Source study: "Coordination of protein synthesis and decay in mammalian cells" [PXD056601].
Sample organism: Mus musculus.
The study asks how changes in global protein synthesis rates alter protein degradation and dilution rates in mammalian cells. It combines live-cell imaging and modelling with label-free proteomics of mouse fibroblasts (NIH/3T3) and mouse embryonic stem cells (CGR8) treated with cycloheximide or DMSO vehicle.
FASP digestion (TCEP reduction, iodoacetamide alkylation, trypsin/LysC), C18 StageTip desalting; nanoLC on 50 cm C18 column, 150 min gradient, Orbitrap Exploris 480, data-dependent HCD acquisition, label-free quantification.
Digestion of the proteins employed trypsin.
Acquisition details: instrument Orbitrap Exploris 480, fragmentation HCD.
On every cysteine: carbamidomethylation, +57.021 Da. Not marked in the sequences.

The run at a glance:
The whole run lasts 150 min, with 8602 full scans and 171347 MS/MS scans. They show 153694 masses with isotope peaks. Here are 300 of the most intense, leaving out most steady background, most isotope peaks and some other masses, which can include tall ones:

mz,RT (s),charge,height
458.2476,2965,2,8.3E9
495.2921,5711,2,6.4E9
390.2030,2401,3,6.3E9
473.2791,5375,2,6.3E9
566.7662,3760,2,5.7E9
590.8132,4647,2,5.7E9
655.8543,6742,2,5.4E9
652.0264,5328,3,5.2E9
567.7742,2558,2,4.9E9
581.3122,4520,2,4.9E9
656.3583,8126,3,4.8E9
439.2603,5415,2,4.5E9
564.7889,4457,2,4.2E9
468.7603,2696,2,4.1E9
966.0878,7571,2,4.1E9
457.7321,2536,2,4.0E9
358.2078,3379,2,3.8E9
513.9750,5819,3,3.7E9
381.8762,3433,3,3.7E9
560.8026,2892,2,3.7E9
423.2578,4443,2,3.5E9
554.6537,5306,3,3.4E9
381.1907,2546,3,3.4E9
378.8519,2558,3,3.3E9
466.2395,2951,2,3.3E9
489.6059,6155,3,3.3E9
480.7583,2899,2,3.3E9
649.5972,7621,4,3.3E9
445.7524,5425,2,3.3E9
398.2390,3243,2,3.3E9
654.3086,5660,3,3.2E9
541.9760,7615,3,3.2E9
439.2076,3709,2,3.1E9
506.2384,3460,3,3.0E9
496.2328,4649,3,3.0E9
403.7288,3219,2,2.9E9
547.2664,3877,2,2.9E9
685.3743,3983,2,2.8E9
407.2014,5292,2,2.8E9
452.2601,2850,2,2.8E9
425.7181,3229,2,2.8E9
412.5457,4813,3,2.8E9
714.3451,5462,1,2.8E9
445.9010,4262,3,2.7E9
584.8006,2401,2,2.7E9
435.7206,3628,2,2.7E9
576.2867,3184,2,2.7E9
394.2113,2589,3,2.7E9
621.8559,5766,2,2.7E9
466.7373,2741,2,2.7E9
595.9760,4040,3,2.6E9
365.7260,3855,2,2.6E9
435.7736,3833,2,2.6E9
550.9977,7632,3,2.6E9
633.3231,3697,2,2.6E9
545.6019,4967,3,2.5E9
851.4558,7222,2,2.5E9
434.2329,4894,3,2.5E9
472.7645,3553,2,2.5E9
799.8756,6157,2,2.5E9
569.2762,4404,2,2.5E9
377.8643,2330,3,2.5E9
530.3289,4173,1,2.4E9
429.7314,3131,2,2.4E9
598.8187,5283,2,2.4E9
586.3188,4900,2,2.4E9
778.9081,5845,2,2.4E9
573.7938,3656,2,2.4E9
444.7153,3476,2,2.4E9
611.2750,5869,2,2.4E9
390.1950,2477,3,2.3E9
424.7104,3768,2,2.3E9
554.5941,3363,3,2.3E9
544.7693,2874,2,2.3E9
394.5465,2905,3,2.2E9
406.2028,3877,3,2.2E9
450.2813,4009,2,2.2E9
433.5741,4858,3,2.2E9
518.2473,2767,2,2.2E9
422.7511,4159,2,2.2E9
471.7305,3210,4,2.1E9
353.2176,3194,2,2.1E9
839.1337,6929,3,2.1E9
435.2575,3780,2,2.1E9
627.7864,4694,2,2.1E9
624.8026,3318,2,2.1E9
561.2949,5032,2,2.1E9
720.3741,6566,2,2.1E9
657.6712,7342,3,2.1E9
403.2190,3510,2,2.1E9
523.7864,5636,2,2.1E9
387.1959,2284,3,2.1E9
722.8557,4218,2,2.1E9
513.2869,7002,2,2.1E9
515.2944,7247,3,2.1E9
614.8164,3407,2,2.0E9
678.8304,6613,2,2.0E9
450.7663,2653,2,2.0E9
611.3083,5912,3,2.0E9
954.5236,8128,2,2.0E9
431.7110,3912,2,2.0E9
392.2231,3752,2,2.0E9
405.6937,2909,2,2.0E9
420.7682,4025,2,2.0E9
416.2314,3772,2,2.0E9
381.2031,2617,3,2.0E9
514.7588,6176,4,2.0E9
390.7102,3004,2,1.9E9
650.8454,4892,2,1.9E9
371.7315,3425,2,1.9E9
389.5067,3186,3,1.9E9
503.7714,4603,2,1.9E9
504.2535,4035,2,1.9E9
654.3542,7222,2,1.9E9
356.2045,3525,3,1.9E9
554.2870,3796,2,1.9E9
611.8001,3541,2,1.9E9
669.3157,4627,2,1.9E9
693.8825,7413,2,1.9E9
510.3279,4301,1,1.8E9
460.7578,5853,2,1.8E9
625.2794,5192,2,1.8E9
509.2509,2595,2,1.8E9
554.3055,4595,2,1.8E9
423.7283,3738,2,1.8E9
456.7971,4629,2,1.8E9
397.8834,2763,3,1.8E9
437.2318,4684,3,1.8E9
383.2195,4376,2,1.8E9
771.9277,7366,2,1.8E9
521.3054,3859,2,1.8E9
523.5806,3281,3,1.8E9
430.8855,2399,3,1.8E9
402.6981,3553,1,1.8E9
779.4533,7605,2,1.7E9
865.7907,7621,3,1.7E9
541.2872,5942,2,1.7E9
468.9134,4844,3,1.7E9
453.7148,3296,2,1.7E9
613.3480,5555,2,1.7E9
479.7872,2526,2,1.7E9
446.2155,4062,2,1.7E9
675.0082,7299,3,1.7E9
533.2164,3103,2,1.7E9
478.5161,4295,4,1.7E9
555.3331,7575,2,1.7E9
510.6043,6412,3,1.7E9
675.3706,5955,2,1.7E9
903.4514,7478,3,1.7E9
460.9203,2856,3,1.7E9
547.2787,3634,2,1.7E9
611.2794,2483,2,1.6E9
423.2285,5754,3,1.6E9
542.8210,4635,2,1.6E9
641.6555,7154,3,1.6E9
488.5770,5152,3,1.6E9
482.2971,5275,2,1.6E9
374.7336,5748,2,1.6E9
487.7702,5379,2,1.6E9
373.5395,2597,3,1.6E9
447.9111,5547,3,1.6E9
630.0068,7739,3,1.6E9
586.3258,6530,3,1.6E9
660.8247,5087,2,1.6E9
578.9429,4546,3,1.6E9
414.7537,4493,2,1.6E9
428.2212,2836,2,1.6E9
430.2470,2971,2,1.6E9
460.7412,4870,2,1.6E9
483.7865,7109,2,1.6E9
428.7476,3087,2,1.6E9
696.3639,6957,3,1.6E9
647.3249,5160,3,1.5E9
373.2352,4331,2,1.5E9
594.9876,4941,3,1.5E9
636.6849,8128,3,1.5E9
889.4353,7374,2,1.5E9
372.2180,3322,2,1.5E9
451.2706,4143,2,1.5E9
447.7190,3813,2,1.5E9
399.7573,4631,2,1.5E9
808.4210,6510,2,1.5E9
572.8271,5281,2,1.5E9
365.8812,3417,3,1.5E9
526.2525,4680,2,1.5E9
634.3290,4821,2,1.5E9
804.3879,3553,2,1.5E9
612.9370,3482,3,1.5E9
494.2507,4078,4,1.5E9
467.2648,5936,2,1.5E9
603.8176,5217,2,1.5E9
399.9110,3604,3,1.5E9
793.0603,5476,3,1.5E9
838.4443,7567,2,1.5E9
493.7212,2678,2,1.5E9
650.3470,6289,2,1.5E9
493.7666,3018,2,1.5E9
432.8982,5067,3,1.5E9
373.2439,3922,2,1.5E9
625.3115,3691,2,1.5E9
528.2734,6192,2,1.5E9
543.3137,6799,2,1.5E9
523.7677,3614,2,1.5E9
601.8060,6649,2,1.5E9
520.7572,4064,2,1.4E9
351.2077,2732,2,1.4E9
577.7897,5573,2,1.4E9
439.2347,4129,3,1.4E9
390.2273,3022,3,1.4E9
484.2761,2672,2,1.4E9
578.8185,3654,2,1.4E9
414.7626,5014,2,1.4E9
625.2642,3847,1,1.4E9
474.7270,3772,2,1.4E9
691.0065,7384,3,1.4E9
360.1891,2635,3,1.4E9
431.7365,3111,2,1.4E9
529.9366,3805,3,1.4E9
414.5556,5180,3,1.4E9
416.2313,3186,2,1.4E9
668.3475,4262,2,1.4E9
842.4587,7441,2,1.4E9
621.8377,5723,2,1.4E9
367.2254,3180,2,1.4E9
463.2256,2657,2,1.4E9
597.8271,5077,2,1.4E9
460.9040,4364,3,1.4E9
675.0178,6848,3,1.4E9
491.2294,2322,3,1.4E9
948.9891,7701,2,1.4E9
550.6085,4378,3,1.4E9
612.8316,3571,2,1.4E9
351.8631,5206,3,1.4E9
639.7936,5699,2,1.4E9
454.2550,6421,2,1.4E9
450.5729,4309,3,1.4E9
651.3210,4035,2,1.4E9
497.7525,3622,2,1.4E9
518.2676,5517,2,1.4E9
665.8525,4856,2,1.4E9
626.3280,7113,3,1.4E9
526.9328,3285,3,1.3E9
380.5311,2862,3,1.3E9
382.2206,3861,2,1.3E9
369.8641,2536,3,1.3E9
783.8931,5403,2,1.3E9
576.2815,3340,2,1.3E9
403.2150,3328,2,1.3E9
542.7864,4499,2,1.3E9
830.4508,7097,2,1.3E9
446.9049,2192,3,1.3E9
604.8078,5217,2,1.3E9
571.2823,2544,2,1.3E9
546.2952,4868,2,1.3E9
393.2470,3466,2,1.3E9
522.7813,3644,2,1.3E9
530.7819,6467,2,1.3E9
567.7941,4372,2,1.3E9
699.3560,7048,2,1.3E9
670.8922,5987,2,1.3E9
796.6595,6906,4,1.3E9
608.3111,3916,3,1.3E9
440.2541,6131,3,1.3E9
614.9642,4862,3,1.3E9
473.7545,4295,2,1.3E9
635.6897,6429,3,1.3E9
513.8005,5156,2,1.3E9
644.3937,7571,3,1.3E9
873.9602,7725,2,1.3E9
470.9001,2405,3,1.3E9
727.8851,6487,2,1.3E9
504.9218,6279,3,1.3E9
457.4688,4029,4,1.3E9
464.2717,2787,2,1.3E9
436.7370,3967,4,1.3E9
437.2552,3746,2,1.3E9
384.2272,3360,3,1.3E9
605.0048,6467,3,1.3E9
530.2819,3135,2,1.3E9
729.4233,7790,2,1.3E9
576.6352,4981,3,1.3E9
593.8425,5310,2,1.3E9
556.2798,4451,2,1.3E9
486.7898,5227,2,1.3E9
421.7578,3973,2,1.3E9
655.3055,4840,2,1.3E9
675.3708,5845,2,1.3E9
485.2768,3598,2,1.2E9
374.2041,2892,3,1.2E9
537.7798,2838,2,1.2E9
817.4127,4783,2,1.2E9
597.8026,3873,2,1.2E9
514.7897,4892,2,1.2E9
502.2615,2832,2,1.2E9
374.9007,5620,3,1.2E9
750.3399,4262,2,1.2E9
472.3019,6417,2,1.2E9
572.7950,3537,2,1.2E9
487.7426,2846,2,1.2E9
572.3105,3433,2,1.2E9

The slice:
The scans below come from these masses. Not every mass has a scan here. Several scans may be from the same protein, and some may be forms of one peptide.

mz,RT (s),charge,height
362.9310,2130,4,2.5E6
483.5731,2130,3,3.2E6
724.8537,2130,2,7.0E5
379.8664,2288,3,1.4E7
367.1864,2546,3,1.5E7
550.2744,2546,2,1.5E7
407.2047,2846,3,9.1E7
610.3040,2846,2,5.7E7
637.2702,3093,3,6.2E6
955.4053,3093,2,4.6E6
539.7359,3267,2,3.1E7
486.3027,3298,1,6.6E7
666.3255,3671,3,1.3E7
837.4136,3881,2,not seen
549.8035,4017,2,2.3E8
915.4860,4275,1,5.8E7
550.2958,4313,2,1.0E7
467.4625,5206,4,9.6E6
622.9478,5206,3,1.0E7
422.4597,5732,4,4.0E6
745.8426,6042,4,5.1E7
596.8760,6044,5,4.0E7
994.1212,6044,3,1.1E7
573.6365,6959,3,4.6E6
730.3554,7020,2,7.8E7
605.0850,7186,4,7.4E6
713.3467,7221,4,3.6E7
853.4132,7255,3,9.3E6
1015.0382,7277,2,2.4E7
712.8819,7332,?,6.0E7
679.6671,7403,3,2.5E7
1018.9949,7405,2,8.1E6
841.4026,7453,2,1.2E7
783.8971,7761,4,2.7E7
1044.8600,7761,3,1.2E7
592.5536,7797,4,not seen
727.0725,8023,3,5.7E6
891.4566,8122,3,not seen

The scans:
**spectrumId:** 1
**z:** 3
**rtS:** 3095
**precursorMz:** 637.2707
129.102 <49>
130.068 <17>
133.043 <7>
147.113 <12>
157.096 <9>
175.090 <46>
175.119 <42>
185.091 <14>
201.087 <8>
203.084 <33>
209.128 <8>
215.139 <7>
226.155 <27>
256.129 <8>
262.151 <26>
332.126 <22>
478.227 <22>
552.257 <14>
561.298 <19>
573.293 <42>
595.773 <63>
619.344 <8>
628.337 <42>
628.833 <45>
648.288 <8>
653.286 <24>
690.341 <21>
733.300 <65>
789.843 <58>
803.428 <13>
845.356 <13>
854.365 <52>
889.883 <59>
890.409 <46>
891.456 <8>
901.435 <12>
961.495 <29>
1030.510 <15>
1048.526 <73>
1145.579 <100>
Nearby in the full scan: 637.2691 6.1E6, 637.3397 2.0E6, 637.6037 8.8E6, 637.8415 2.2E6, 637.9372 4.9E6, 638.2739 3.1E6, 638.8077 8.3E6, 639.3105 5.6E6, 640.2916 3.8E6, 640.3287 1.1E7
Possible peptides: {"MAELCDSPREQDSESR": 0.99}
Peak assignments:
* 133.043 = Imm-C(cam)
* 157.096 = internal-SP-CO
* 175.090 = a2
* 175.119 = y1
* 185.091 = internal-SP
* 201.087 = internal-AE
* 203.084 = b2
* 262.151 = y2
* 332.126 = b3
* 478.227 = y4
* 552.257 = y9^2+
* 595.773 = y10^2+
* 653.286 = y11^2+
* 733.300 = y12^2+
* 789.843 = y13^2+
* 845.356 = y14-H2O^2+
* 854.365 = y14^2+
* 889.883 = y15^2+

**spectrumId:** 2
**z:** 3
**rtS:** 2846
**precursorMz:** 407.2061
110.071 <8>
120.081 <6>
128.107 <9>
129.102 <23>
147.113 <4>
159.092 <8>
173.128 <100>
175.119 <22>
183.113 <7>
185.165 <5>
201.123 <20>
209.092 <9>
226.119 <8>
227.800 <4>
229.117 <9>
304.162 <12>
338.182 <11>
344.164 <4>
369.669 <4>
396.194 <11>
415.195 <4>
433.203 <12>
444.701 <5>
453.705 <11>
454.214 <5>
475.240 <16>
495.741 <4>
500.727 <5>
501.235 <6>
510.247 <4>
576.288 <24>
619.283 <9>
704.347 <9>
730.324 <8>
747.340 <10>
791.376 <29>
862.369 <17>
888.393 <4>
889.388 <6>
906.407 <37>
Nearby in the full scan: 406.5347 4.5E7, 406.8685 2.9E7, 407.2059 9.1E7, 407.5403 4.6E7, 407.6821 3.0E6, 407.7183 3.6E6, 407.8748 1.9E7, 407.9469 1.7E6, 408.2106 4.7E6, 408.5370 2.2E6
Possible peptides: {"TVIDSQTHYR": 0.99}
Peak assignments:
* 110.071 = Imm-H
* 173.128 = a2
* 175.119 = y1
* 183.113 = b2-H2O
* 201.123 = b2
* 229.117 = internal-ID
* 338.182 = y2
* 344.164 = y5-NH3^2+
* 396.194 = y6^2+
* 433.203 = b8-NH3^2+
* 444.701 = y7-H2O^2+
* 453.705 = y7^2+
* 475.240 = y3
* 510.247 = y8^2+
* 576.288 = y4
* 704.347 = y5
* 791.376 = y6
* 888.393 = y7-H2O
* 906.407 = y7

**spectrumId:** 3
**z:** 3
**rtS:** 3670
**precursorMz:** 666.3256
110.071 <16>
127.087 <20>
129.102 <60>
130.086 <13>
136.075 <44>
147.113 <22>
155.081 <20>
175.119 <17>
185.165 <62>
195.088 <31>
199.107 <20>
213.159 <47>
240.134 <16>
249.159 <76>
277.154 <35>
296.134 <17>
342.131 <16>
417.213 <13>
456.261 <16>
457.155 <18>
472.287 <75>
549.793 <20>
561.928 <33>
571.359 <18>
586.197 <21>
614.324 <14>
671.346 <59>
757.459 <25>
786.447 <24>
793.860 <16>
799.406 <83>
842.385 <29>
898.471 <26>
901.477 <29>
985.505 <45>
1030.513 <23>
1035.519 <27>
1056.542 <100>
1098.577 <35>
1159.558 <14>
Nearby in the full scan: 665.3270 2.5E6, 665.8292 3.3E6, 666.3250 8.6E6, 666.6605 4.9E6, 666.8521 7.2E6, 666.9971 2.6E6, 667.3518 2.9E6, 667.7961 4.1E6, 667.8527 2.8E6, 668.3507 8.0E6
Possible peptides: {"LVTPEDDEPDEPKSVAQK": 0.90}
Peak assignments:
* 129.102 = y1-H2O
* 130.086 = y1-NH3
* 147.113 = y1
* 185.165 = a2
* 213.159 = b2
* 342.131 = internal-PED
* 457.155 = internal-PEDD
* 549.793 = y10^2+
* 561.928 = y15^3+
* 586.197 = internal-PEDDE
* 757.459 = y7
* 793.860 = y14^2+
* 842.385 = y15^2+
* 1098.577 = y10
Probable co-eluting peptide: YIASVQGSAPSPR [z=2] - y1 175.119, b2 277.154, y6 614.324, y7 671.346, y8 799.406, y9 898.471, y10 985.505, y11 1056.542

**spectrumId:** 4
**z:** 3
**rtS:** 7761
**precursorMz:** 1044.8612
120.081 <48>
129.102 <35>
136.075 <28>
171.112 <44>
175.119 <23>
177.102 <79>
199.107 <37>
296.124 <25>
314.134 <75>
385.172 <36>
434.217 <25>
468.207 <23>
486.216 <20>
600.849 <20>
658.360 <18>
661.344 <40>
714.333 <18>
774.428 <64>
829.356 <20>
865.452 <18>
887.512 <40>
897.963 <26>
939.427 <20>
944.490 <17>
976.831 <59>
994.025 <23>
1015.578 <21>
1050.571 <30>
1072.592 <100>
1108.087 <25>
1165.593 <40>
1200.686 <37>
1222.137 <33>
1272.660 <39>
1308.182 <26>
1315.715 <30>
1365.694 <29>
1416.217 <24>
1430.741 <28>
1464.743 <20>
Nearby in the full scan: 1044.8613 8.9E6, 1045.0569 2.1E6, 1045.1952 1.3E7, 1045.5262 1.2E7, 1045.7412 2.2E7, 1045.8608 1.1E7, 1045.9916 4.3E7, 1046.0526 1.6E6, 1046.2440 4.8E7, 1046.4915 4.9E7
Possible peptides: {"GFPTDATLDDIKEWLDDKGQILNIQMR": 0.99}
Peak assignments:
* 120.081 = Imm-F
* 171.112 = internal-PT-CO
* 175.119 = y1
* 177.102 = a2
* 199.107 = internal-PT
* 296.124 = internal-PTD-H2O
* 314.134 = internal-PTD
* 385.172 = internal-PTDA
* 434.217 = y3
* 486.216 = internal-PTDAT
* 600.849 = y10^2+
* 658.360 = y11^2+
* 661.344 = y5
* 774.428 = y6
* 865.452 = y14^2+
* 887.512 = y7
* 976.831 = y25^3+
* 994.025 = y16^2+
* 1015.578 = y8
* 1050.571 = y17^2+
* 1072.592 = y9
* 1108.087 = y18^2+
* 1165.593 = y19^2+
* 1200.686 = y10
* 1222.137 = y20^2+
* 1272.660 = y21^2+
* 1308.182 = y22^2+
* 1315.715 = y11
* 1365.694 = y23^2+
* 1416.217 = y24^2+
* 1430.741 = y12
* 1464.743 = y25^2+

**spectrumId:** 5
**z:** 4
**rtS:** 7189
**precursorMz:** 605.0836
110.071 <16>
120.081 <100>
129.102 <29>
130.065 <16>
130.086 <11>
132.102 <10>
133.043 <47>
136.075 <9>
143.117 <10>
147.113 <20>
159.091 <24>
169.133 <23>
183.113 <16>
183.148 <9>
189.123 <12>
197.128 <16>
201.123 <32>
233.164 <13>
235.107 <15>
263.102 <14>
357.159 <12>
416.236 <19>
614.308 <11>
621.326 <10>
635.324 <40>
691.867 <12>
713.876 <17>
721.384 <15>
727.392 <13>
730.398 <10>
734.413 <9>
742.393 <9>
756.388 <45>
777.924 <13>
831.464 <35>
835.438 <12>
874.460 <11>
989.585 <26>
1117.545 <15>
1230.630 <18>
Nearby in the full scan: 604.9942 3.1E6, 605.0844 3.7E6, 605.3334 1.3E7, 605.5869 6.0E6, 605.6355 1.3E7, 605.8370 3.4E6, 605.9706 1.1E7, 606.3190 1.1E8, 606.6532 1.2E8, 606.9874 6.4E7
Possible peptides: {"FLKEQIKLDEGWVPLETMIK": 0.60}
Peak assignments:
* 120.081 = Imm-F
* 129.102 = y1-H2O
* 130.086 = y1-NH3
* 147.113 = y1
* 159.091 = Imm-W
* 233.164 = a2
* 416.236 = y7^2+
* 621.326 = y5
* 734.413 = y6
* 831.464 = y7
Probable co-eluting peptide: EVCPVLDQFLCHVAK [z=3] - y5 614.308, y6 727.392, y7 874.460, y9 1117.545, y10 1230.630

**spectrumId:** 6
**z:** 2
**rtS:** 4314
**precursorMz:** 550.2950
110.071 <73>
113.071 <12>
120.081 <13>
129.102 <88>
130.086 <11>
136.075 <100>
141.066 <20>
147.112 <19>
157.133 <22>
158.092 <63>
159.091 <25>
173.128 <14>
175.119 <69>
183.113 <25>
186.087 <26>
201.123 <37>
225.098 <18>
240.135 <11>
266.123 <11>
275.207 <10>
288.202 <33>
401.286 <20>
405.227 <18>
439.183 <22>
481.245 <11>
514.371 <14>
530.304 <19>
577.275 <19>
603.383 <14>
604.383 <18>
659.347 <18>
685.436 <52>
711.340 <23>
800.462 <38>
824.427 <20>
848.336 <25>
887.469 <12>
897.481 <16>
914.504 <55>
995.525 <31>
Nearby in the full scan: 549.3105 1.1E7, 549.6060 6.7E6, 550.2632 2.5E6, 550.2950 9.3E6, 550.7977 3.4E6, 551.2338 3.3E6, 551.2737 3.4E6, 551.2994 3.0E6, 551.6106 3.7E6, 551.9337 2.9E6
Possible peptides: {"NANN(+0.98)GNLLLR": 0.99}
Peak assignments:
* 158.092 = a2
* 175.119 = y1
* 186.087 = b2
* 288.202 = y2
* 401.286 = y3
* 514.371 = y4
* 685.436 = y6
* 800.462 = y7
* 897.481 = y8-NH3
* 914.504 = y8

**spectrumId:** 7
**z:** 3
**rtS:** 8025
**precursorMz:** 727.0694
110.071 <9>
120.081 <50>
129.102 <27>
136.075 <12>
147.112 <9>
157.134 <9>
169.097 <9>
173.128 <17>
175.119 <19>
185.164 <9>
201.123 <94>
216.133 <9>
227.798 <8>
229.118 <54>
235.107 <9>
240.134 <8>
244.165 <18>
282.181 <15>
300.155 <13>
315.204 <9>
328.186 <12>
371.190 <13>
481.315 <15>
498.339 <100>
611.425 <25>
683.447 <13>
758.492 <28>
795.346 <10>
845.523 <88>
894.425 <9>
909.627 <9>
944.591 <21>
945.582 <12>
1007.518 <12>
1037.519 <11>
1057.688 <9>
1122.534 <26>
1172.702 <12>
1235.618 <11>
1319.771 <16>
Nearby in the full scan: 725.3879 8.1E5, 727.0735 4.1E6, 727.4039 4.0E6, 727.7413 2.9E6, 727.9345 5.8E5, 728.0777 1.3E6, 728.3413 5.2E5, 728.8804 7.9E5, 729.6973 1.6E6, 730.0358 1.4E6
Possible peptides: {"DIVTESSKFDLVSFIPLLR": 0.99}
Peak assignments:
* 120.081 = Imm-F
* 175.119 = y1
* 201.123 = a2
* 216.133 = internal-SK
* 229.118 = b2
* 235.107 = internal-SF
* 328.186 = b3
* 481.315 = y4-NH3
* 498.339 = y4
* 611.425 = y5
* 758.492 = y6
* 845.523 = y7
* 944.591 = y8
* 1122.534 = b10
* 1172.702 = y10
* 1235.618 = b11
* 1319.771 = y11

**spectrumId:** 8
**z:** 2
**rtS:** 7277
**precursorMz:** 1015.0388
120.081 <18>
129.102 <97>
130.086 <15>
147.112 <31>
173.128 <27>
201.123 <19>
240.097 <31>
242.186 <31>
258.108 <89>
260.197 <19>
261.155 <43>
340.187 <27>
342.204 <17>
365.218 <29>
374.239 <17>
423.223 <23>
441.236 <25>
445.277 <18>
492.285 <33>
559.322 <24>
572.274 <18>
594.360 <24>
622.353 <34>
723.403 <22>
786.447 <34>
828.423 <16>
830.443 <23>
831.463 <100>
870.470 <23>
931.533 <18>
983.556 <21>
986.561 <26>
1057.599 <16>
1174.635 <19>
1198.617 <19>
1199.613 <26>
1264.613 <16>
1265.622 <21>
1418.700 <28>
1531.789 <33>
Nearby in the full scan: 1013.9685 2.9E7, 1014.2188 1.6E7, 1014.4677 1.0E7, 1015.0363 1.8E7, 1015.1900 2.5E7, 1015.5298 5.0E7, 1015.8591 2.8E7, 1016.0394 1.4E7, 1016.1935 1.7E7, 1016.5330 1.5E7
Possible peptides: {"EQIKLDEGWVPLETMIK": 0.90}
Peak assignments:
* 129.102 = y1-H2O
* 130.086 = y1-NH3
* 147.112 = y1
* 240.097 = b2-H2O
* 242.186 = y2-H2O
* 258.108 = b2
* 260.197 = y2
* 340.187 = internal-PLE
* 441.236 = internal-PLET
* 492.285 = y4
* 572.274 = internal-PLETM
* 594.360 = b5-H2O
* 831.463 = y7
* 1198.617 = b10
* 1199.613 = b10 13C
Probable co-eluting peptide: TVPPAVTGVTFLSGGQSEEEASINLNAINK [z=3] - b2 201.123, y2 261.155, y3 374.239, y4 445.277, y5 559.322, b8 723.403, y7 786.447, y9 986.561, y10 1057.599

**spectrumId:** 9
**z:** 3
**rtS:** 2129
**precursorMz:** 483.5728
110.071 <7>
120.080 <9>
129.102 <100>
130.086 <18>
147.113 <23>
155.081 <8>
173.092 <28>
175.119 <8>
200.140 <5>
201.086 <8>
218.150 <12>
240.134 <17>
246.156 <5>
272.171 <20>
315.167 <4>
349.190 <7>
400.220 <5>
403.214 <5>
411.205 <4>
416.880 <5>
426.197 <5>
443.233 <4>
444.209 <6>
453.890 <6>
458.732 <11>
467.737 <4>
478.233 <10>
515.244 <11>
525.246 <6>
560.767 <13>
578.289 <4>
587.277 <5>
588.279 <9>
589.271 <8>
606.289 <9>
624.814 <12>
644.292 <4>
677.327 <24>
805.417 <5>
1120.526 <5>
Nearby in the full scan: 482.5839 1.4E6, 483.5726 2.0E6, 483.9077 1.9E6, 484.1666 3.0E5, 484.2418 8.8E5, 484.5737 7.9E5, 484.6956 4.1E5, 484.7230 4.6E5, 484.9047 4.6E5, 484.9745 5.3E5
Possible peptides: {"AEKADEKAQEMAK": 0.99}
Peak assignments:
* 129.102 = y1-H2O
* 130.086 = y1-NH3
* 147.113 = y1
* 173.092 = a2
* 200.140 = y2-H2O
* 201.086 = b2
* 218.150 = y2
* 315.167 = internal-KAD
* 349.190 = y3
* 400.220 = b4
* 403.214 = y7^2+
* 416.880 = y11^3+
* 444.209 = internal-EKAD
* 458.732 = y8-H2O^2+
* 467.737 = y8^2+
* 478.233 = y4
* 515.244 = b5
* 525.246 = y9^2+
* 560.767 = y10^2+
* 588.279 = y5-H2O
* 606.289 = y5
* 624.814 = y11^2+
* 644.292 = b6
* 677.327 = y6
* 805.417 = y7
* 1120.526 = y10

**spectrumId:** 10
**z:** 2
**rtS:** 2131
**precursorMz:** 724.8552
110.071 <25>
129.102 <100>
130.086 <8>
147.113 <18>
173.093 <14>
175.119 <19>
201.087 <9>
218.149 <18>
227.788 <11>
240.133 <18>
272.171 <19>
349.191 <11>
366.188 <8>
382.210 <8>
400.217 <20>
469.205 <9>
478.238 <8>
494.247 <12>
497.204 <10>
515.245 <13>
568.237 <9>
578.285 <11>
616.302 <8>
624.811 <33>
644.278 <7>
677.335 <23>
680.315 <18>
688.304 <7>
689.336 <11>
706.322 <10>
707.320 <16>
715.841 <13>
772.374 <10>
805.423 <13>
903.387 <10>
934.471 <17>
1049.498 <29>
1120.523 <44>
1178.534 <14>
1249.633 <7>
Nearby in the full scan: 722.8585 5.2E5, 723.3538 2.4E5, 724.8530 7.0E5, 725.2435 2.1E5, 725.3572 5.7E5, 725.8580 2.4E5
Same neutral mass as scan 9, at another charge and at about the same time. Recurring here: that scan's y1, y2, y3, y4, y6, y7, y10 and y11^2+.
Possible peptides: {"AEKADEKAQEMAK": 0.99}
Peak assignments:
* 129.102 = y1-H2O
* 130.086 = y1-NH3
* 147.113 = y1
* 173.093 = a2
* 201.087 = b2
* 218.149 = y2
* 349.191 = y3
* 382.210 = b4-H2O
* 400.217 = b4
* 478.238 = y4
* 515.245 = b5
* 616.302 = y11-NH3^2+
* 624.811 = y11^2+
* 644.278 = b6
* 677.335 = y6
* 689.336 = y12^2+
* 715.841 = prec-H2O^2+
* 772.374 = b7
* 805.423 = y7
* 934.471 = y8
* 1049.498 = y9
* 1120.523 = y10

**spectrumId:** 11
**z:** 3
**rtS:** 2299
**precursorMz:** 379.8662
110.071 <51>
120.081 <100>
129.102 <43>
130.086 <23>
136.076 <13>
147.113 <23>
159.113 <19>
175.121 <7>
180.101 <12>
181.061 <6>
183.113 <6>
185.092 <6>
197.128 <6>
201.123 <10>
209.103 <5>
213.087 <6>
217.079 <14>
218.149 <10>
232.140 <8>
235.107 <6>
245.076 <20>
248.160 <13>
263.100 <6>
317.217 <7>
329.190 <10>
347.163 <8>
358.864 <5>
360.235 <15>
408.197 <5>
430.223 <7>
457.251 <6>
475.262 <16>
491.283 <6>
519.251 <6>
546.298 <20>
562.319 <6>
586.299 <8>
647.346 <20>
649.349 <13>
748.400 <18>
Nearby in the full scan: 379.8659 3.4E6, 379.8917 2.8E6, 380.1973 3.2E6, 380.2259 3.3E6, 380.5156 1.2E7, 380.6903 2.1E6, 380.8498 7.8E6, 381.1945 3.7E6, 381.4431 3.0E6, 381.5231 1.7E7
Possible peptides: {"LM(+15.99)EVSADKTK": 0.99}
Peak assignments:
* 129.102 = y1-H2O
* 130.086 = y1-NH3
* 147.113 = y1
* 197.128 = b2-CH4SO
* 248.160 = y2
* 491.283 = y4
* 562.319 = y5
* 649.349 = y6

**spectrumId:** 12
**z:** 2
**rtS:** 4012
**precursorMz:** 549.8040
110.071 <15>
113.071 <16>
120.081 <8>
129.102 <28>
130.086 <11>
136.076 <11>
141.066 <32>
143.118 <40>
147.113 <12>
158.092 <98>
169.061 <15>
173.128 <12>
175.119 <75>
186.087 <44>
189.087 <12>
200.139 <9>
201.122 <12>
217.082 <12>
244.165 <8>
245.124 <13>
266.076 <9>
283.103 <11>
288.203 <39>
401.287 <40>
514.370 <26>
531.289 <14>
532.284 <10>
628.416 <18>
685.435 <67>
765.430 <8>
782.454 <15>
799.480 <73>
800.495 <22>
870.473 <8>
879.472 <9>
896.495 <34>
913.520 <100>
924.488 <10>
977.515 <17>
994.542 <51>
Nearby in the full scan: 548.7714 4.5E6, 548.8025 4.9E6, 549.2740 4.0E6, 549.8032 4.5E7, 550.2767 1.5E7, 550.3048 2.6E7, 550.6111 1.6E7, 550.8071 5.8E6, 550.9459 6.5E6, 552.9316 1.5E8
Relative to scan 6, this peptide measures about 0.98 Da lighter. The peaks in common include scan 6's b2, y1, y2, y3, y4 and y6. Moved by the same mass: scan 6's y7 to 799.480, y8 to 913.520.
Possible peptides: {"NANNGNLLLR": 0.99}
Peak assignments:
* 158.092 = a2
* 169.061 = b2-NH3
* 175.119 = y1
* 186.087 = b2
* 283.103 = b3-NH3
* 288.203 = y2
* 401.287 = y3
* 514.370 = y4
* 628.416 = y5
* 685.435 = y6
* 782.454 = y7-NH3
* 799.480 = y7
* 896.495 = y8-NH3
* 913.520 = y8
* 924.488 = b9

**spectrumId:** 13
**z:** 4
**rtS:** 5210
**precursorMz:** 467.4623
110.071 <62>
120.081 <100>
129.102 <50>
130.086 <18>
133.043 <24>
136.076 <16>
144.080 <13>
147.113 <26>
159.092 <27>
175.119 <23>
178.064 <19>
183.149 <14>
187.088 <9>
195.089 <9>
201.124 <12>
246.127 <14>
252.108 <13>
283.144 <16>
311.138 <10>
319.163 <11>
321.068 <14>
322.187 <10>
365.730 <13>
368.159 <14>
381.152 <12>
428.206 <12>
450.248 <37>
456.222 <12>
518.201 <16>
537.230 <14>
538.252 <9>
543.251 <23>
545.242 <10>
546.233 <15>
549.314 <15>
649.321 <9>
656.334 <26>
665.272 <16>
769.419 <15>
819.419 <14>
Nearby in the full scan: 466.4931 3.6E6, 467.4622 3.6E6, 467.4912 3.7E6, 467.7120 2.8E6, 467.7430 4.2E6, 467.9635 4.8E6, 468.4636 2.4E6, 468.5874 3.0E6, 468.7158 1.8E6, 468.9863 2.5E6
Possible peptides: {"NKDCFICCILSHGDK": 0.99}
Peak assignments:
* 110.071 = Imm-H
* 120.081 = Imm-F
* 129.102 = y1-H2O
* 130.086 = y1-NH3
* 133.043 = Imm-C(cam)
* 147.113 = y1
* 195.089 = internal-HG
* 201.124 = internal-LS
* 319.163 = y3
* 321.068 = internal-CC
* 456.222 = y4
* 518.201 = b4
* 543.251 = y5
* 545.242 = y9^2+
* 656.334 = y6
* 665.272 = b5
* 769.419 = y7

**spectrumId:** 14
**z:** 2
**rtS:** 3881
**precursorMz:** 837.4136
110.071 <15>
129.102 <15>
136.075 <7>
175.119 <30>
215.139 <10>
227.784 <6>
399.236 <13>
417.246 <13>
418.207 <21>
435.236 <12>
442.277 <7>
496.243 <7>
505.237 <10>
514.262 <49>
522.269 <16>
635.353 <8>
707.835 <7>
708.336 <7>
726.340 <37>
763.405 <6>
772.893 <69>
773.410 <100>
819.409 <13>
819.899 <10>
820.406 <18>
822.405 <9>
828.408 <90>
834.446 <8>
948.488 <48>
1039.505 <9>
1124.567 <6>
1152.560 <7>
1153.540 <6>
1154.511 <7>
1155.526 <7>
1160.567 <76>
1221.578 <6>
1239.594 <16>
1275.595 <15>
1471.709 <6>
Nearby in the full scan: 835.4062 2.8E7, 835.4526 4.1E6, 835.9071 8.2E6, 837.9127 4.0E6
Possible peptides: {"ELRDPDNAQISPYR": 0.99}
Peak assignments:
* 136.075 = Imm-Y
* 175.119 = y1
* 215.139 = a2
* 399.236 = b3
* 418.207 = y3-NH3
* 435.236 = y3
* 505.237 = y4-NH3
* 514.262 = b4
* 522.269 = y4
* 635.353 = y5
* 707.835 = y12-NH3^2+
* 708.336 = b6-H2O
* 726.340 = b6
* 763.405 = y6
* 772.893 = y13^2+
* 828.408 = prec-H2O^2+
* 834.446 = y7
* 948.488 = y8
* 1124.567 = a10
* 1152.560 = b10
* 1160.567 = y10
* 1221.578 = b11-H2O
* 1239.594 = b11
* 1275.595 = y11

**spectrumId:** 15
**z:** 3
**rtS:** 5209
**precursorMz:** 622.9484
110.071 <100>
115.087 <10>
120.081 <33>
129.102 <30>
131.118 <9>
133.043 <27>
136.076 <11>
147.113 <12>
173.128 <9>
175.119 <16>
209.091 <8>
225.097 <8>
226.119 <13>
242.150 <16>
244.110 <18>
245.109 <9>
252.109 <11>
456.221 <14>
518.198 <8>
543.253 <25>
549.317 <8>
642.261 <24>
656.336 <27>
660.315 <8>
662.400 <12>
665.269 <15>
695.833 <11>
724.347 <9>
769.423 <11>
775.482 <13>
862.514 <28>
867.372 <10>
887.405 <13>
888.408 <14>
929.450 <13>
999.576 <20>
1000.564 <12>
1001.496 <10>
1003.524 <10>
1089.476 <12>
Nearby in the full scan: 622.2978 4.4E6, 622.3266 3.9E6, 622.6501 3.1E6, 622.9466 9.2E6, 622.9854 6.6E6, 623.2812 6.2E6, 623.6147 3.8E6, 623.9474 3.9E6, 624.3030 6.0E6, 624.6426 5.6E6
Same neutral mass as scan 13, in a different charge state and at about the same time. Recurring here: that scan's b4, b5, y1, y4, y5, y6 and y7.
Possible peptides: {"NKDCFICCILSHGDK": 0.99}
Peak assignments:
* 110.071 = Imm-H
* 120.081 = Imm-F
* 129.102 = y1-H2O
* 133.043 = Imm-C(cam)
* 147.113 = y1
* 225.097 = internal-SH
* 226.119 = b2-NH3
* 245.109 = y2-NH3
* 456.221 = y4
* 518.198 = b4
* 543.253 = y5
* 656.336 = y6
* 665.269 = b5
* 769.423 = y7
* 929.450 = y8
* 1089.476 = y9
Probable co-eluting peptide: HNEFNPQHSLLVQFR [z=3] - y1 175.119, b2 252.109, y4 549.317, b5 642.261, y5 662.400, y6 775.482, y7 862.514, b7 867.372, y8 999.576

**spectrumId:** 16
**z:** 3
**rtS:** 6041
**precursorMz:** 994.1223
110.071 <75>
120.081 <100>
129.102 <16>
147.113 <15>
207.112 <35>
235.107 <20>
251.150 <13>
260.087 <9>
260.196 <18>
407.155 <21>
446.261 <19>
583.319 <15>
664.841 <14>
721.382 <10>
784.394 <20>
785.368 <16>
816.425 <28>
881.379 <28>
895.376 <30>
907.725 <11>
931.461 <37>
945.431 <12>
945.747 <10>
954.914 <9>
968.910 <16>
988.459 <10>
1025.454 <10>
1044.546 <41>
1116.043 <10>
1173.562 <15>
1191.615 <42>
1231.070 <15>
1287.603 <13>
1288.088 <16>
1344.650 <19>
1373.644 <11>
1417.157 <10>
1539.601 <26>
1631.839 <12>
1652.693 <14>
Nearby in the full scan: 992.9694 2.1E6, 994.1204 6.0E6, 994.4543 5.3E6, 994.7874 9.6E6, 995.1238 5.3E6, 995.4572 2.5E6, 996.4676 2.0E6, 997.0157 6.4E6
Possible peptides: {"FSGDLDDQTCREDLHFLFSNHGEIK": 0.99}
Peak assignments:
* 110.071 = Imm-H
* 120.081 = Imm-F
* 129.102 = y1-H2O
* 147.113 = y1
* 207.112 = a2
* 235.107 = b2
* 251.150 = internal-LH
* 260.087 = internal-SGD
* 260.196 = y2
* 407.155 = b4
* 446.261 = y4
* 583.319 = y5
* 664.841 = y11^2+
* 721.382 = y12^2+
* 784.394 = y7
* 895.376 = b15^2+
* 931.461 = y8
* 968.910 = b16^2+
* 1025.454 = b17^2+
* 1044.546 = y9
* 1116.043 = y18^2+
* 1191.615 = y10
* 1231.070 = y20^2+
* 1287.603 = y21^2+
* 1417.157 = y24^2+
* 1539.601 = b13
* 1652.693 = b14

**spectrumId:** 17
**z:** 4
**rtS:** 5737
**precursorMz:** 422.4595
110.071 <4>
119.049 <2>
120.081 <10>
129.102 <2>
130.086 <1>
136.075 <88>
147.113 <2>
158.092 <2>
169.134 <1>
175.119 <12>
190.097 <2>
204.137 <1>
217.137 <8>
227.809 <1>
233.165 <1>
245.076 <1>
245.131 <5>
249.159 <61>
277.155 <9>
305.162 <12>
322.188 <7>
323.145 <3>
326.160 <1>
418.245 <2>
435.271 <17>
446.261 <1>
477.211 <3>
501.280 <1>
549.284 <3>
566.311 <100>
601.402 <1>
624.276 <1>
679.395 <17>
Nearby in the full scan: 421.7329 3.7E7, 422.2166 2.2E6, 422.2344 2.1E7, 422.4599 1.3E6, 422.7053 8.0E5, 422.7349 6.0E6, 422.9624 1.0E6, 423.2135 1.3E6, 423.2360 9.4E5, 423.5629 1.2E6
Possible peptides: {"EDLHFLFSN(+0.98)HGEIK": 0.35, "EDLHFLFSNHGEIK as its M+1 isotope": 0.20}
Peak assignments, taking the likeliest candidate:
* 110.071 = Imm-H
* 120.081 = Imm-F
* 129.102 = y1-H2O
* 130.086 = y1-NH3
* 147.113 = y1
* 245.076 = b2
* 446.261 = y4
* 477.211 = b4-H2O
* 624.276 = b5-H2O

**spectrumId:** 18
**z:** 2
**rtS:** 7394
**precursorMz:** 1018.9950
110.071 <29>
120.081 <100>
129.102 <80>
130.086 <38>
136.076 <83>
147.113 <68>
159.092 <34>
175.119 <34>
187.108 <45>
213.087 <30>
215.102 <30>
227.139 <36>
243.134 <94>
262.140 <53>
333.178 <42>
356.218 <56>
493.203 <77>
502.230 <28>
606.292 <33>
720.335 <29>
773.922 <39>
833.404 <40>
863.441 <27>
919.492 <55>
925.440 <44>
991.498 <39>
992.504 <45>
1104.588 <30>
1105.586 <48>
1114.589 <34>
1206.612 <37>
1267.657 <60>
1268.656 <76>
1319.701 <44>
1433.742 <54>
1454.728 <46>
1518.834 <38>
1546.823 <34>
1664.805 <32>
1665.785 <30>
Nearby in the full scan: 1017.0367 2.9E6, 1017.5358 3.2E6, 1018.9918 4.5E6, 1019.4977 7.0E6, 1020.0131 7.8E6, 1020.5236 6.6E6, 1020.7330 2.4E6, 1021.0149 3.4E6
Possible peptides: {"DPVNGTWYIQSLCQSLR": 0.90}
Peak assignments:
* 136.076 = Imm-Y
* 159.092 = Imm-W
* 175.119 = y1
* 213.087 = b2
* 863.441 = y7
* 991.498 = y8
* 992.504 = y8 13C
* 1104.588 = y9
* 1267.657 = y10
* 1268.656 = y10 13C

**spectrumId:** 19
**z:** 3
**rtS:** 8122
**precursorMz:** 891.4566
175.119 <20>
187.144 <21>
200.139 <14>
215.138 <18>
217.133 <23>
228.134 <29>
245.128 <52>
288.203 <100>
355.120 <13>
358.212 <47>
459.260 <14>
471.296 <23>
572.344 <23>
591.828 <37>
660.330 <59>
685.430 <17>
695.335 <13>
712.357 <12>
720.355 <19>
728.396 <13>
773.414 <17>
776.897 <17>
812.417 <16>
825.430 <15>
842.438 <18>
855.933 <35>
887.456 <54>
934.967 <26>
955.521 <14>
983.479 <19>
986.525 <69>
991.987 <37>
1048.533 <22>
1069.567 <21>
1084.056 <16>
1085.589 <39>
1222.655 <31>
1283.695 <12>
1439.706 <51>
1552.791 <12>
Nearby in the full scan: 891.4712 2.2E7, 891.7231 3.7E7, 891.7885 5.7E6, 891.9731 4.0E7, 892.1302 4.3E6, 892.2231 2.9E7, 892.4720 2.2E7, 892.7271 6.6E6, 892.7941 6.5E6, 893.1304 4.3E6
Possible peptides: {"GIIRPGSLDAEIDSLTSMLADLDGGR": 0.50, "RNSHARHQDSGQVIPLIVESCIR": 0.10}
Peak assignments, taking the likeliest candidate:
* 175.119 = y1
Probable co-eluting peptide: LTPFIIQENLNLALNSASAIGCHVVNIGAEDLR [z=4] - b2 215.138, y2 288.203, b4 459.260, b5 572.344, y6 660.330, b6 685.430, y7 773.414, y8 887.456, y9 986.525, y10 1085.589, y11 1222.655, b11 1283.695, y13 1439.706, y14 1552.791

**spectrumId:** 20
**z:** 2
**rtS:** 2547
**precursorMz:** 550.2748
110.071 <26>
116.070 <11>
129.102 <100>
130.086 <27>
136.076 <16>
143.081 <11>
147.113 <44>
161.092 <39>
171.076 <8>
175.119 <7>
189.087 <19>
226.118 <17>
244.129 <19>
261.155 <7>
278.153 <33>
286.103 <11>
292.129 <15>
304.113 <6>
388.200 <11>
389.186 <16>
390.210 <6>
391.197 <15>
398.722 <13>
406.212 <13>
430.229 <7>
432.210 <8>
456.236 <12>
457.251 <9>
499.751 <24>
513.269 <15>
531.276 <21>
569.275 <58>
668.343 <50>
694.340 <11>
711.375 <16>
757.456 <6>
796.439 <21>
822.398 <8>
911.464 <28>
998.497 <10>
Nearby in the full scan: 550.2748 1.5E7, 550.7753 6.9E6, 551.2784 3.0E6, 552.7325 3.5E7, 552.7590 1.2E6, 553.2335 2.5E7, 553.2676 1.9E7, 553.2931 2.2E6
Possible peptides: {"TSDKVYQMK": 0.99}
Peak assignments:
* 129.102 = y1-H2O
* 130.086 = y1-NH3
* 136.076 = Imm-Y
* 147.113 = y1
* 161.092 = a2
* 171.076 = b2-H2O
* 189.087 = b2
* 244.129 = internal-DK
* 278.153 = y2
* 286.103 = b3-H2O
* 292.129 = internal-YQ
* 304.113 = b3
* 388.200 = y3-H2O
* 389.186 = y3-NH3
* 390.210 = y6-NH3^2+
* 391.197 = internal-VYQ
* 398.722 = y6^2+
* 406.212 = y3
* 430.229 = internal-SDKV
* 432.210 = b4
* 456.236 = y7^2+
* 499.751 = y8^2+
* 513.269 = b5-H2O
* 531.276 = b5
* 569.275 = y4
* 668.343 = y5
* 694.340 = b6
* 796.439 = y6
* 822.398 = b7
* 911.464 = y7
* 998.497 = y8

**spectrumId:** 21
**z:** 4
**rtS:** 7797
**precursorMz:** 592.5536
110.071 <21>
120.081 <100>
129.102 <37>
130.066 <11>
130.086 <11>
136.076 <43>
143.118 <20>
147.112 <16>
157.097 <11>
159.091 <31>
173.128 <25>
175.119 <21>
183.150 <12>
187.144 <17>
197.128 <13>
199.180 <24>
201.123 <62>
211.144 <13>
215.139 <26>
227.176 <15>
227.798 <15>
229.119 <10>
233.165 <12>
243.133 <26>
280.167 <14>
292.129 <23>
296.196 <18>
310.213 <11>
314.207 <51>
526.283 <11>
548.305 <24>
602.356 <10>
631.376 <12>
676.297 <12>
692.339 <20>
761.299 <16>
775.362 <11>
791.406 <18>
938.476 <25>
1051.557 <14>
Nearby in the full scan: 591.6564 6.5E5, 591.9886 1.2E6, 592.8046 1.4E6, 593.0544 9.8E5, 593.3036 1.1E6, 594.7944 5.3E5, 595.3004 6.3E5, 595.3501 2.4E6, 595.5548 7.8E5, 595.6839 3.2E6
Possible peptides: {"CKLEDDLSLLEIFVEMEKR": 0.90}
Peak assignments:
* 120.081 = Imm-F
* 175.119 = y1
* 296.196 = internal-LSL-H2O
* 314.207 = internal-LSL
* 526.283 = y8^2+
* 692.339 = y5
* 791.406 = y6
* 938.476 = y7
* 1051.557 = y8

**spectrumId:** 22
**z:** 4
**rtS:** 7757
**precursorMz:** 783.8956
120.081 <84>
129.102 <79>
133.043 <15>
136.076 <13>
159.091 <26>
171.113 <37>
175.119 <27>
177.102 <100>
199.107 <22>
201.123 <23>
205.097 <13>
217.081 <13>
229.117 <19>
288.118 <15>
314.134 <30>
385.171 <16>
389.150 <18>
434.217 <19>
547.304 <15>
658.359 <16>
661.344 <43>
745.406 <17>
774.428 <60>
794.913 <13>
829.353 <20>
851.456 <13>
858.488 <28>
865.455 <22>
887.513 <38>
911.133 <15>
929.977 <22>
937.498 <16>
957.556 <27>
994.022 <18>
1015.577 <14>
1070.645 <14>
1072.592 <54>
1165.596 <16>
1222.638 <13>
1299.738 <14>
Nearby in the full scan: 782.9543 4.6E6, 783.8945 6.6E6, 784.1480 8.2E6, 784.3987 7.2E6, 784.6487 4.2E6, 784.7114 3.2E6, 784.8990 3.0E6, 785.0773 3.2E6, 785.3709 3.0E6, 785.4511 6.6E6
The same neutral mass as scan 4, in a different charge state and at about the same time. The peaks in common include scan 4's y6, y7, y8, y9, y11^2+, y14^2+, y16^2+ and y19^2+.
Possible peptides: {"GFPTDATLDDIKEWLDDKGQILNIQMR": 0.99}
Peak assignments:
* 120.081 = Imm-F
* 159.091 = Imm-W
* 171.113 = internal-PT-CO
* 175.119 = y1
* 177.102 = a2
* 199.107 = internal-PT
* 205.097 = b2
* 217.081 = internal-TD
* 288.118 = internal-TDA
* 314.134 = internal-PTD
* 385.171 = internal-PTDA
* 434.217 = y3
* 547.304 = y4
* 658.359 = y11^2+
* 661.344 = y5
* 774.428 = y6
* 865.455 = y14^2+
* 887.513 = y7
* 929.977 = y15^2+
* 994.022 = y16^2+
* 1015.577 = y8
* 1072.592 = y9
* 1165.596 = y19^2+
Probable co-eluting peptide: VECMMLCEGTAIVLDMVRPK [z=3] - b2 229.117, b3 389.150, y6 745.406, y7 858.488, y8 957.556, y9 1070.645, y12 1299.738

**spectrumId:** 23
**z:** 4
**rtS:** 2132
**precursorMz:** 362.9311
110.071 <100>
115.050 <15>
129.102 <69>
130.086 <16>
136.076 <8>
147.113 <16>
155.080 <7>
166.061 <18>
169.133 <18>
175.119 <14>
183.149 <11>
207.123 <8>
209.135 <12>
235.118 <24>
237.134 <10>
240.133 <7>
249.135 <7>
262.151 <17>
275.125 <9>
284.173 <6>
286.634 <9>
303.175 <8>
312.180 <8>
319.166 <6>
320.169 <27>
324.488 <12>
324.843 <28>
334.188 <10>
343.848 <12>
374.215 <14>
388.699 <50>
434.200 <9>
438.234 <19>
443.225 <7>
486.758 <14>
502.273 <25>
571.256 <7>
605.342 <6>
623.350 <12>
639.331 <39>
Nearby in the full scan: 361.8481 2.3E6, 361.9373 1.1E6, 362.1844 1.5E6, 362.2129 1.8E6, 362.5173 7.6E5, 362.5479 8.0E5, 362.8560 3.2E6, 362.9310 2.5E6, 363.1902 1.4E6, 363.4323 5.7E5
Possible peptides: {"AEKADEKAQEMAK": 0.60}
Peak assignments:
* 129.102 = y1-H2O
* 130.086 = y1-NH3
* 147.113 = y1

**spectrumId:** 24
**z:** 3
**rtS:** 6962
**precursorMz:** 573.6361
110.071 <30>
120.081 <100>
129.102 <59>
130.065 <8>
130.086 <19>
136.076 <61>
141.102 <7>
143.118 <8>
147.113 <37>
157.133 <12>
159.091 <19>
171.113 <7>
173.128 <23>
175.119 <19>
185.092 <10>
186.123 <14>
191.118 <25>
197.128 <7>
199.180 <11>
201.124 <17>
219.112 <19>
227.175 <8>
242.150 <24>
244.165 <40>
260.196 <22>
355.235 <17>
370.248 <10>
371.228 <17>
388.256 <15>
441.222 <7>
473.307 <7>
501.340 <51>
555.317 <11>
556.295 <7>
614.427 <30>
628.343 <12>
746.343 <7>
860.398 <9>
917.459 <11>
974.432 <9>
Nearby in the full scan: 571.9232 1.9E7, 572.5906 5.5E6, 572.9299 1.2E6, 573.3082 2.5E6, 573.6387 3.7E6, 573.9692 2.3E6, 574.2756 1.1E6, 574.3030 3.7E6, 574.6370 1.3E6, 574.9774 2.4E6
Possible peptides: {"GKLWEMDNMLIQIK": 0.99}
Peak assignments:
* 129.102 = y1-H2O
* 130.086 = y1-NH3
* 141.102 = b3-H2O^2+
* 147.113 = y1
* 159.091 = Imm-W
* 186.123 = b2
* 260.196 = y2
* 355.235 = internal-LIQ
* 370.248 = y3-H2O
* 371.228 = y3-NH3
* 388.256 = y3
* 501.340 = y4
* 614.427 = y5
* 860.398 = b7
* 974.432 = b8

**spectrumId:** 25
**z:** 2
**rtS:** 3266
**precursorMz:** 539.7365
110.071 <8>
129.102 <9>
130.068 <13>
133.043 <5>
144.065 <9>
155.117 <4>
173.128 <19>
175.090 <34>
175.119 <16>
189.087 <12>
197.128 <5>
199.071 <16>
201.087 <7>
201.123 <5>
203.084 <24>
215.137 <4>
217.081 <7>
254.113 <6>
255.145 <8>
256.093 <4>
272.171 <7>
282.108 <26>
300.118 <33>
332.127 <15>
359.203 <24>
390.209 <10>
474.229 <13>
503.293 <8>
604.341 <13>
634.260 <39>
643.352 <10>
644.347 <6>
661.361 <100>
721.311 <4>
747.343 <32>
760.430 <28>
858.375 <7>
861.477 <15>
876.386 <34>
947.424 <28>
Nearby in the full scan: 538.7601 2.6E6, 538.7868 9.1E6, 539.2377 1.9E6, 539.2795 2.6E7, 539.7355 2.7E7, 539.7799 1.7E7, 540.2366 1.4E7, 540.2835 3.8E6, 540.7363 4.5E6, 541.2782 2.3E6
Relative to scan 1, this peptide measures about 831.33 Da lighter. Shared peaks include that scan's b2, b3 and y1.
Possible peptides: {"MAELCDSPR": 0.99}
Peak assignments:
* 133.043 = Imm-C(cam)
* 175.090 = a2
* 175.119 = y1
* 201.087 = internal-AE
* 203.084 = b2
* 255.145 = y2-NH3
* 272.171 = y2
* 282.108 = internal-DSP-H2O
* 300.118 = internal-DSP
* 332.127 = b3
* 359.203 = y3
* 474.229 = y4
* 634.260 = y5
* 747.343 = y6
* 858.375 = y7-H2O
* 876.386 = y7
* 947.424 = y8
Probable co-eluting peptide: DTTVGTLSQR [z=2] - b2 217.081, y3 390.209, y4 503.293, y5 604.341, y6 661.361, y7 760.430, y8 861.477

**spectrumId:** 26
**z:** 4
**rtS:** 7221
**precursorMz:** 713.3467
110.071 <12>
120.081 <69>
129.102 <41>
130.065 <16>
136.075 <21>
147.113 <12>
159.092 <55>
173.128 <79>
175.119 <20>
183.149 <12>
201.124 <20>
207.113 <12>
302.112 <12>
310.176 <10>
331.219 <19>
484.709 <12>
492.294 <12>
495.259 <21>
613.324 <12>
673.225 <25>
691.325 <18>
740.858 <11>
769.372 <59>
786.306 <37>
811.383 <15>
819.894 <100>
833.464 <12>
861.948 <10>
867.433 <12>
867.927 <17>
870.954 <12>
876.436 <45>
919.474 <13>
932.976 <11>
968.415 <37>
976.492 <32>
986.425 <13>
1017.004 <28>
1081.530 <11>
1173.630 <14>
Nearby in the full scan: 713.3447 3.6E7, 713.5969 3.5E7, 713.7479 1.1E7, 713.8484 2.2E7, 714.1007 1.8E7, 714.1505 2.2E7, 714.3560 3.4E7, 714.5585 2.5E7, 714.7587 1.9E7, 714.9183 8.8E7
Possible peptides: {"CPQGDDILSILTGVNYDVSNKDDRR": 0.98}
Peak assignments:
* 136.075 = Imm-Y
* 173.128 = internal-LS-CO
* 175.119 = y1
* 201.124 = internal-LS
* 331.219 = y2
* 495.259 = y8^2+
* 673.225 = b6
* 691.325 = y11^2+
* 740.858 = y12^2+
* 769.372 = y13^2+
* 786.306 = b7
* 811.383 = y14-NH3^2+
* 819.894 = y14^2+
* 867.433 = y15-H2O^2+
* 867.927 = y15-NH3^2+
* 876.436 = y15^2+
* 932.976 = y16^2+
* 968.415 = b9-H2O
* 976.492 = y17^2+
* 986.425 = b9

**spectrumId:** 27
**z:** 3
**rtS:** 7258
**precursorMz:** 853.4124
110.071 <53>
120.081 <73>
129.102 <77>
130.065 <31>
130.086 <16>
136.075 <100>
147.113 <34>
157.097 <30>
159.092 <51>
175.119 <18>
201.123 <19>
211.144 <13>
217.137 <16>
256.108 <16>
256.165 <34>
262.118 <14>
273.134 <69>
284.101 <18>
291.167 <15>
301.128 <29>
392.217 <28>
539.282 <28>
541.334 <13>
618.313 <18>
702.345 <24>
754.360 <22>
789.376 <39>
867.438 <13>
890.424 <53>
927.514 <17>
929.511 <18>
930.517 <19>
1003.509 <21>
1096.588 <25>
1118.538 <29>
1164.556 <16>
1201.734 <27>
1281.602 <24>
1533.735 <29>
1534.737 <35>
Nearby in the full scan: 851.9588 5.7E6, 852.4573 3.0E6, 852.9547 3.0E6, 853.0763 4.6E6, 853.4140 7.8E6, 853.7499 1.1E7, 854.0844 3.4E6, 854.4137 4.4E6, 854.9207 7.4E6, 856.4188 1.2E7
Possible peptides: {"GVVYGTDGKEASIYDLTSYFTGSK": 0.99}
Peak assignments:
* 120.081 = Imm-F
* 129.102 = a2
* 130.086 = y1-NH3
* 136.075 = Imm-Y
* 147.113 = y1
* 157.097 = b2
* 201.123 = internal-SI
* 256.165 = b3
* 291.167 = y3
* 392.217 = y4
* 539.282 = y5
* 702.345 = y6
* 789.376 = y7
* 890.424 = y8
* 1003.509 = y9
* 1118.538 = y10
* 1164.556 = b12
* 1281.602 = y11
* 1534.737 = y14-H2O

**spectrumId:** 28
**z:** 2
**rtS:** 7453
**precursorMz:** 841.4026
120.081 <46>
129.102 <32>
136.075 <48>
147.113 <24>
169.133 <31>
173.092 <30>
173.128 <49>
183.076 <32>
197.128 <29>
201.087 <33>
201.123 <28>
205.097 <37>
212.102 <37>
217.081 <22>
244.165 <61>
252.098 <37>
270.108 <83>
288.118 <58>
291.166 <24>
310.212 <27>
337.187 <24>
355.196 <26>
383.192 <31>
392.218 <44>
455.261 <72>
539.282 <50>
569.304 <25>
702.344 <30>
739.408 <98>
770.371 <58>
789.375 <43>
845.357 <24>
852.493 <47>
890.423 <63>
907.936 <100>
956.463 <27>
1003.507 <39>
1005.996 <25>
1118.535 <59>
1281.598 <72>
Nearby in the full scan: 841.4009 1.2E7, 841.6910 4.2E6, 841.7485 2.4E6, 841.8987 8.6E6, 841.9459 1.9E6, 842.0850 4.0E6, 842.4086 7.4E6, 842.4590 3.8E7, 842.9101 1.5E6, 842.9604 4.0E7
Compared with scan 27, this peptide measures about 876.42 Da lighter. The peaks in common include that scan's y3, y5, y6, y7, y8, y9, y10 and y11.
Possible peptides: {"EASIYDLTSYFTGSK": 0.99}
Peak assignments:
* 120.081 = Imm-F
* 129.102 = y1-H2O
* 136.075 = Imm-Y
* 147.113 = y1
* 173.092 = a2
* 173.128 = internal-SI-CO
* 183.076 = b2-H2O
* 201.087 = b2
* 201.123 = internal-SI
* 270.108 = b3-H2O
* 288.118 = b3
* 291.166 = y3
* 383.192 = b4-H2O
* 539.282 = y5
* 702.344 = y6
* 789.375 = y7
* 890.423 = y8
* 1003.507 = y9
* 1118.535 = y10
* 1281.598 = y11
Probable co-eluting peptide: FGAPLFLSHPHFYNADPVLSEAVLGLNPNPK [z=4] - b2 205.097, y2 244.165, y4 455.261, y5 569.304, y7 739.408, y8 852.493

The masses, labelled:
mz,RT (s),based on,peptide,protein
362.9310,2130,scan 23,AEKADEKAQEMAK (uncertain),"Mrfap1, if the peptide is right"
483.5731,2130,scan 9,AEKADEKAQEMAK,Mrfap1
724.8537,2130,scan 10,AEKADEKAQEMAK,Mrfap1
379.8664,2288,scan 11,LM(+15.99)EVSADKTK,Ssb
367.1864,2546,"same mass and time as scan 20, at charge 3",TSDKVYQMK,Casp8
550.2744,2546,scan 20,TSDKVYQMK,Casp8
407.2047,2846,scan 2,TVIDSQTHYR,Tmed3
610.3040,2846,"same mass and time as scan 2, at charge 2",TVIDSQTHYR,Tmed3
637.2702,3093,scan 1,MAELCDSPREQDSESR,Casp8
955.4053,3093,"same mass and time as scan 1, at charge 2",MAELCDSPREQDSESR,Casp8
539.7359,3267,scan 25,MAELCDSPR,Casp8
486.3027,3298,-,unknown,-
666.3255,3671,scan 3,LVTPEDDEPDEPKSVAQK,Vac14
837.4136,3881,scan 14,ELRDPDNAQISPYR,Casp8
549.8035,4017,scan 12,NANNGNLLLR,Ssb
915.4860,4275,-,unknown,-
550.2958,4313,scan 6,NANN(+0.98)GNLLLR,Ssb
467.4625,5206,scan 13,NKDCFICCILSHGDK,Casp8
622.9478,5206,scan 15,NKDCFICCILSHGDK,Casp8
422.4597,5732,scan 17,EDLHFLFSN(+0.98)HGEIK (only a guess),"Ssb, if the peptide is right"
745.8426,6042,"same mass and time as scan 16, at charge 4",FSGDLDDQTCREDLHFLFSNHGEIK,Ssb
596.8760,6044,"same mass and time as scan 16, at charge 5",FSGDLDDQTCREDLHFLFSNHGEIK,Ssb
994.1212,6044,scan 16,FSGDLDDQTCREDLHFLFSNHGEIK,Ssb
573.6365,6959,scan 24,GKLWEMDNMLIQIK,Mrfap1
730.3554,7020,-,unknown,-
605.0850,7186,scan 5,FLKEQIKLDEGWVPLETMIK (uncertain),"Ssb, if the peptide is right"
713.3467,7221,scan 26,CPQGDDILSILTGVNYDVSNKDDRR,Casp8
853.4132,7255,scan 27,GVVYGTDGKEASIYDLTSYFTGSK,Casp8
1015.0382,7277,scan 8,EQIKLDEGWVPLETMIK,Ssb
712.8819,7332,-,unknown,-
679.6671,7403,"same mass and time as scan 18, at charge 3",DPVNGTWYIQSLCQSLR,Casp8
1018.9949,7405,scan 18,DPVNGTWYIQSLCQSLR,Casp8
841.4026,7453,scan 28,EASIYDLTSYFTGSK,Casp8
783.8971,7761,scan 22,GFPTDATLDDIKEWLDDKGQILNIQMR,Ssb
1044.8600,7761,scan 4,GFPTDATLDDIKEWLDDKGQILNIQMR,Ssb
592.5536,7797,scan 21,CKLEDDLSLLEIFVEMEKR,Casp8
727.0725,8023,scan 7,DIVTESSKFDLVSFIPLLR,Vac14
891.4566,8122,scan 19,GIIRPGSLDAEIDSLTSMLADLDGGR (only a guess),"Trip6, if the peptide is right"

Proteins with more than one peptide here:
- Scans 1, 13, 14, 15, 18, 20, 21, 25, 26, 27 and 28: 10 peptides of Caspase-8 (Casp8, O89110). These scans cover residues 89-102, 131-149, 207-231, 308-346, 416-432 and 435-459 of its 480 residues.
- Scans 3 and 7: 2 peptides of Protein VAC14 homolog (Vac14, Q80WQ2). These scans cover residues 163-181 and 331-348 of its 782 residues.
- Scans 4, 6, 8, 11, 12, 16 and 22: 5 peptides of Lupus La protein homolog (Ssb, P32067). These scans cover residues 38-54, 79-88, 117-143, 235-259 and 287-296 of its 415 residues. Scans 5 and 17 may belong here too.
- Scans 9, 10 and 24: 2 peptides of MORF4 family-associated protein 1 (Mrfap1, Q9CQL7). These scans cover residues 55-68 and 95-107 of its 125 residues. Scan 23 may belong here too.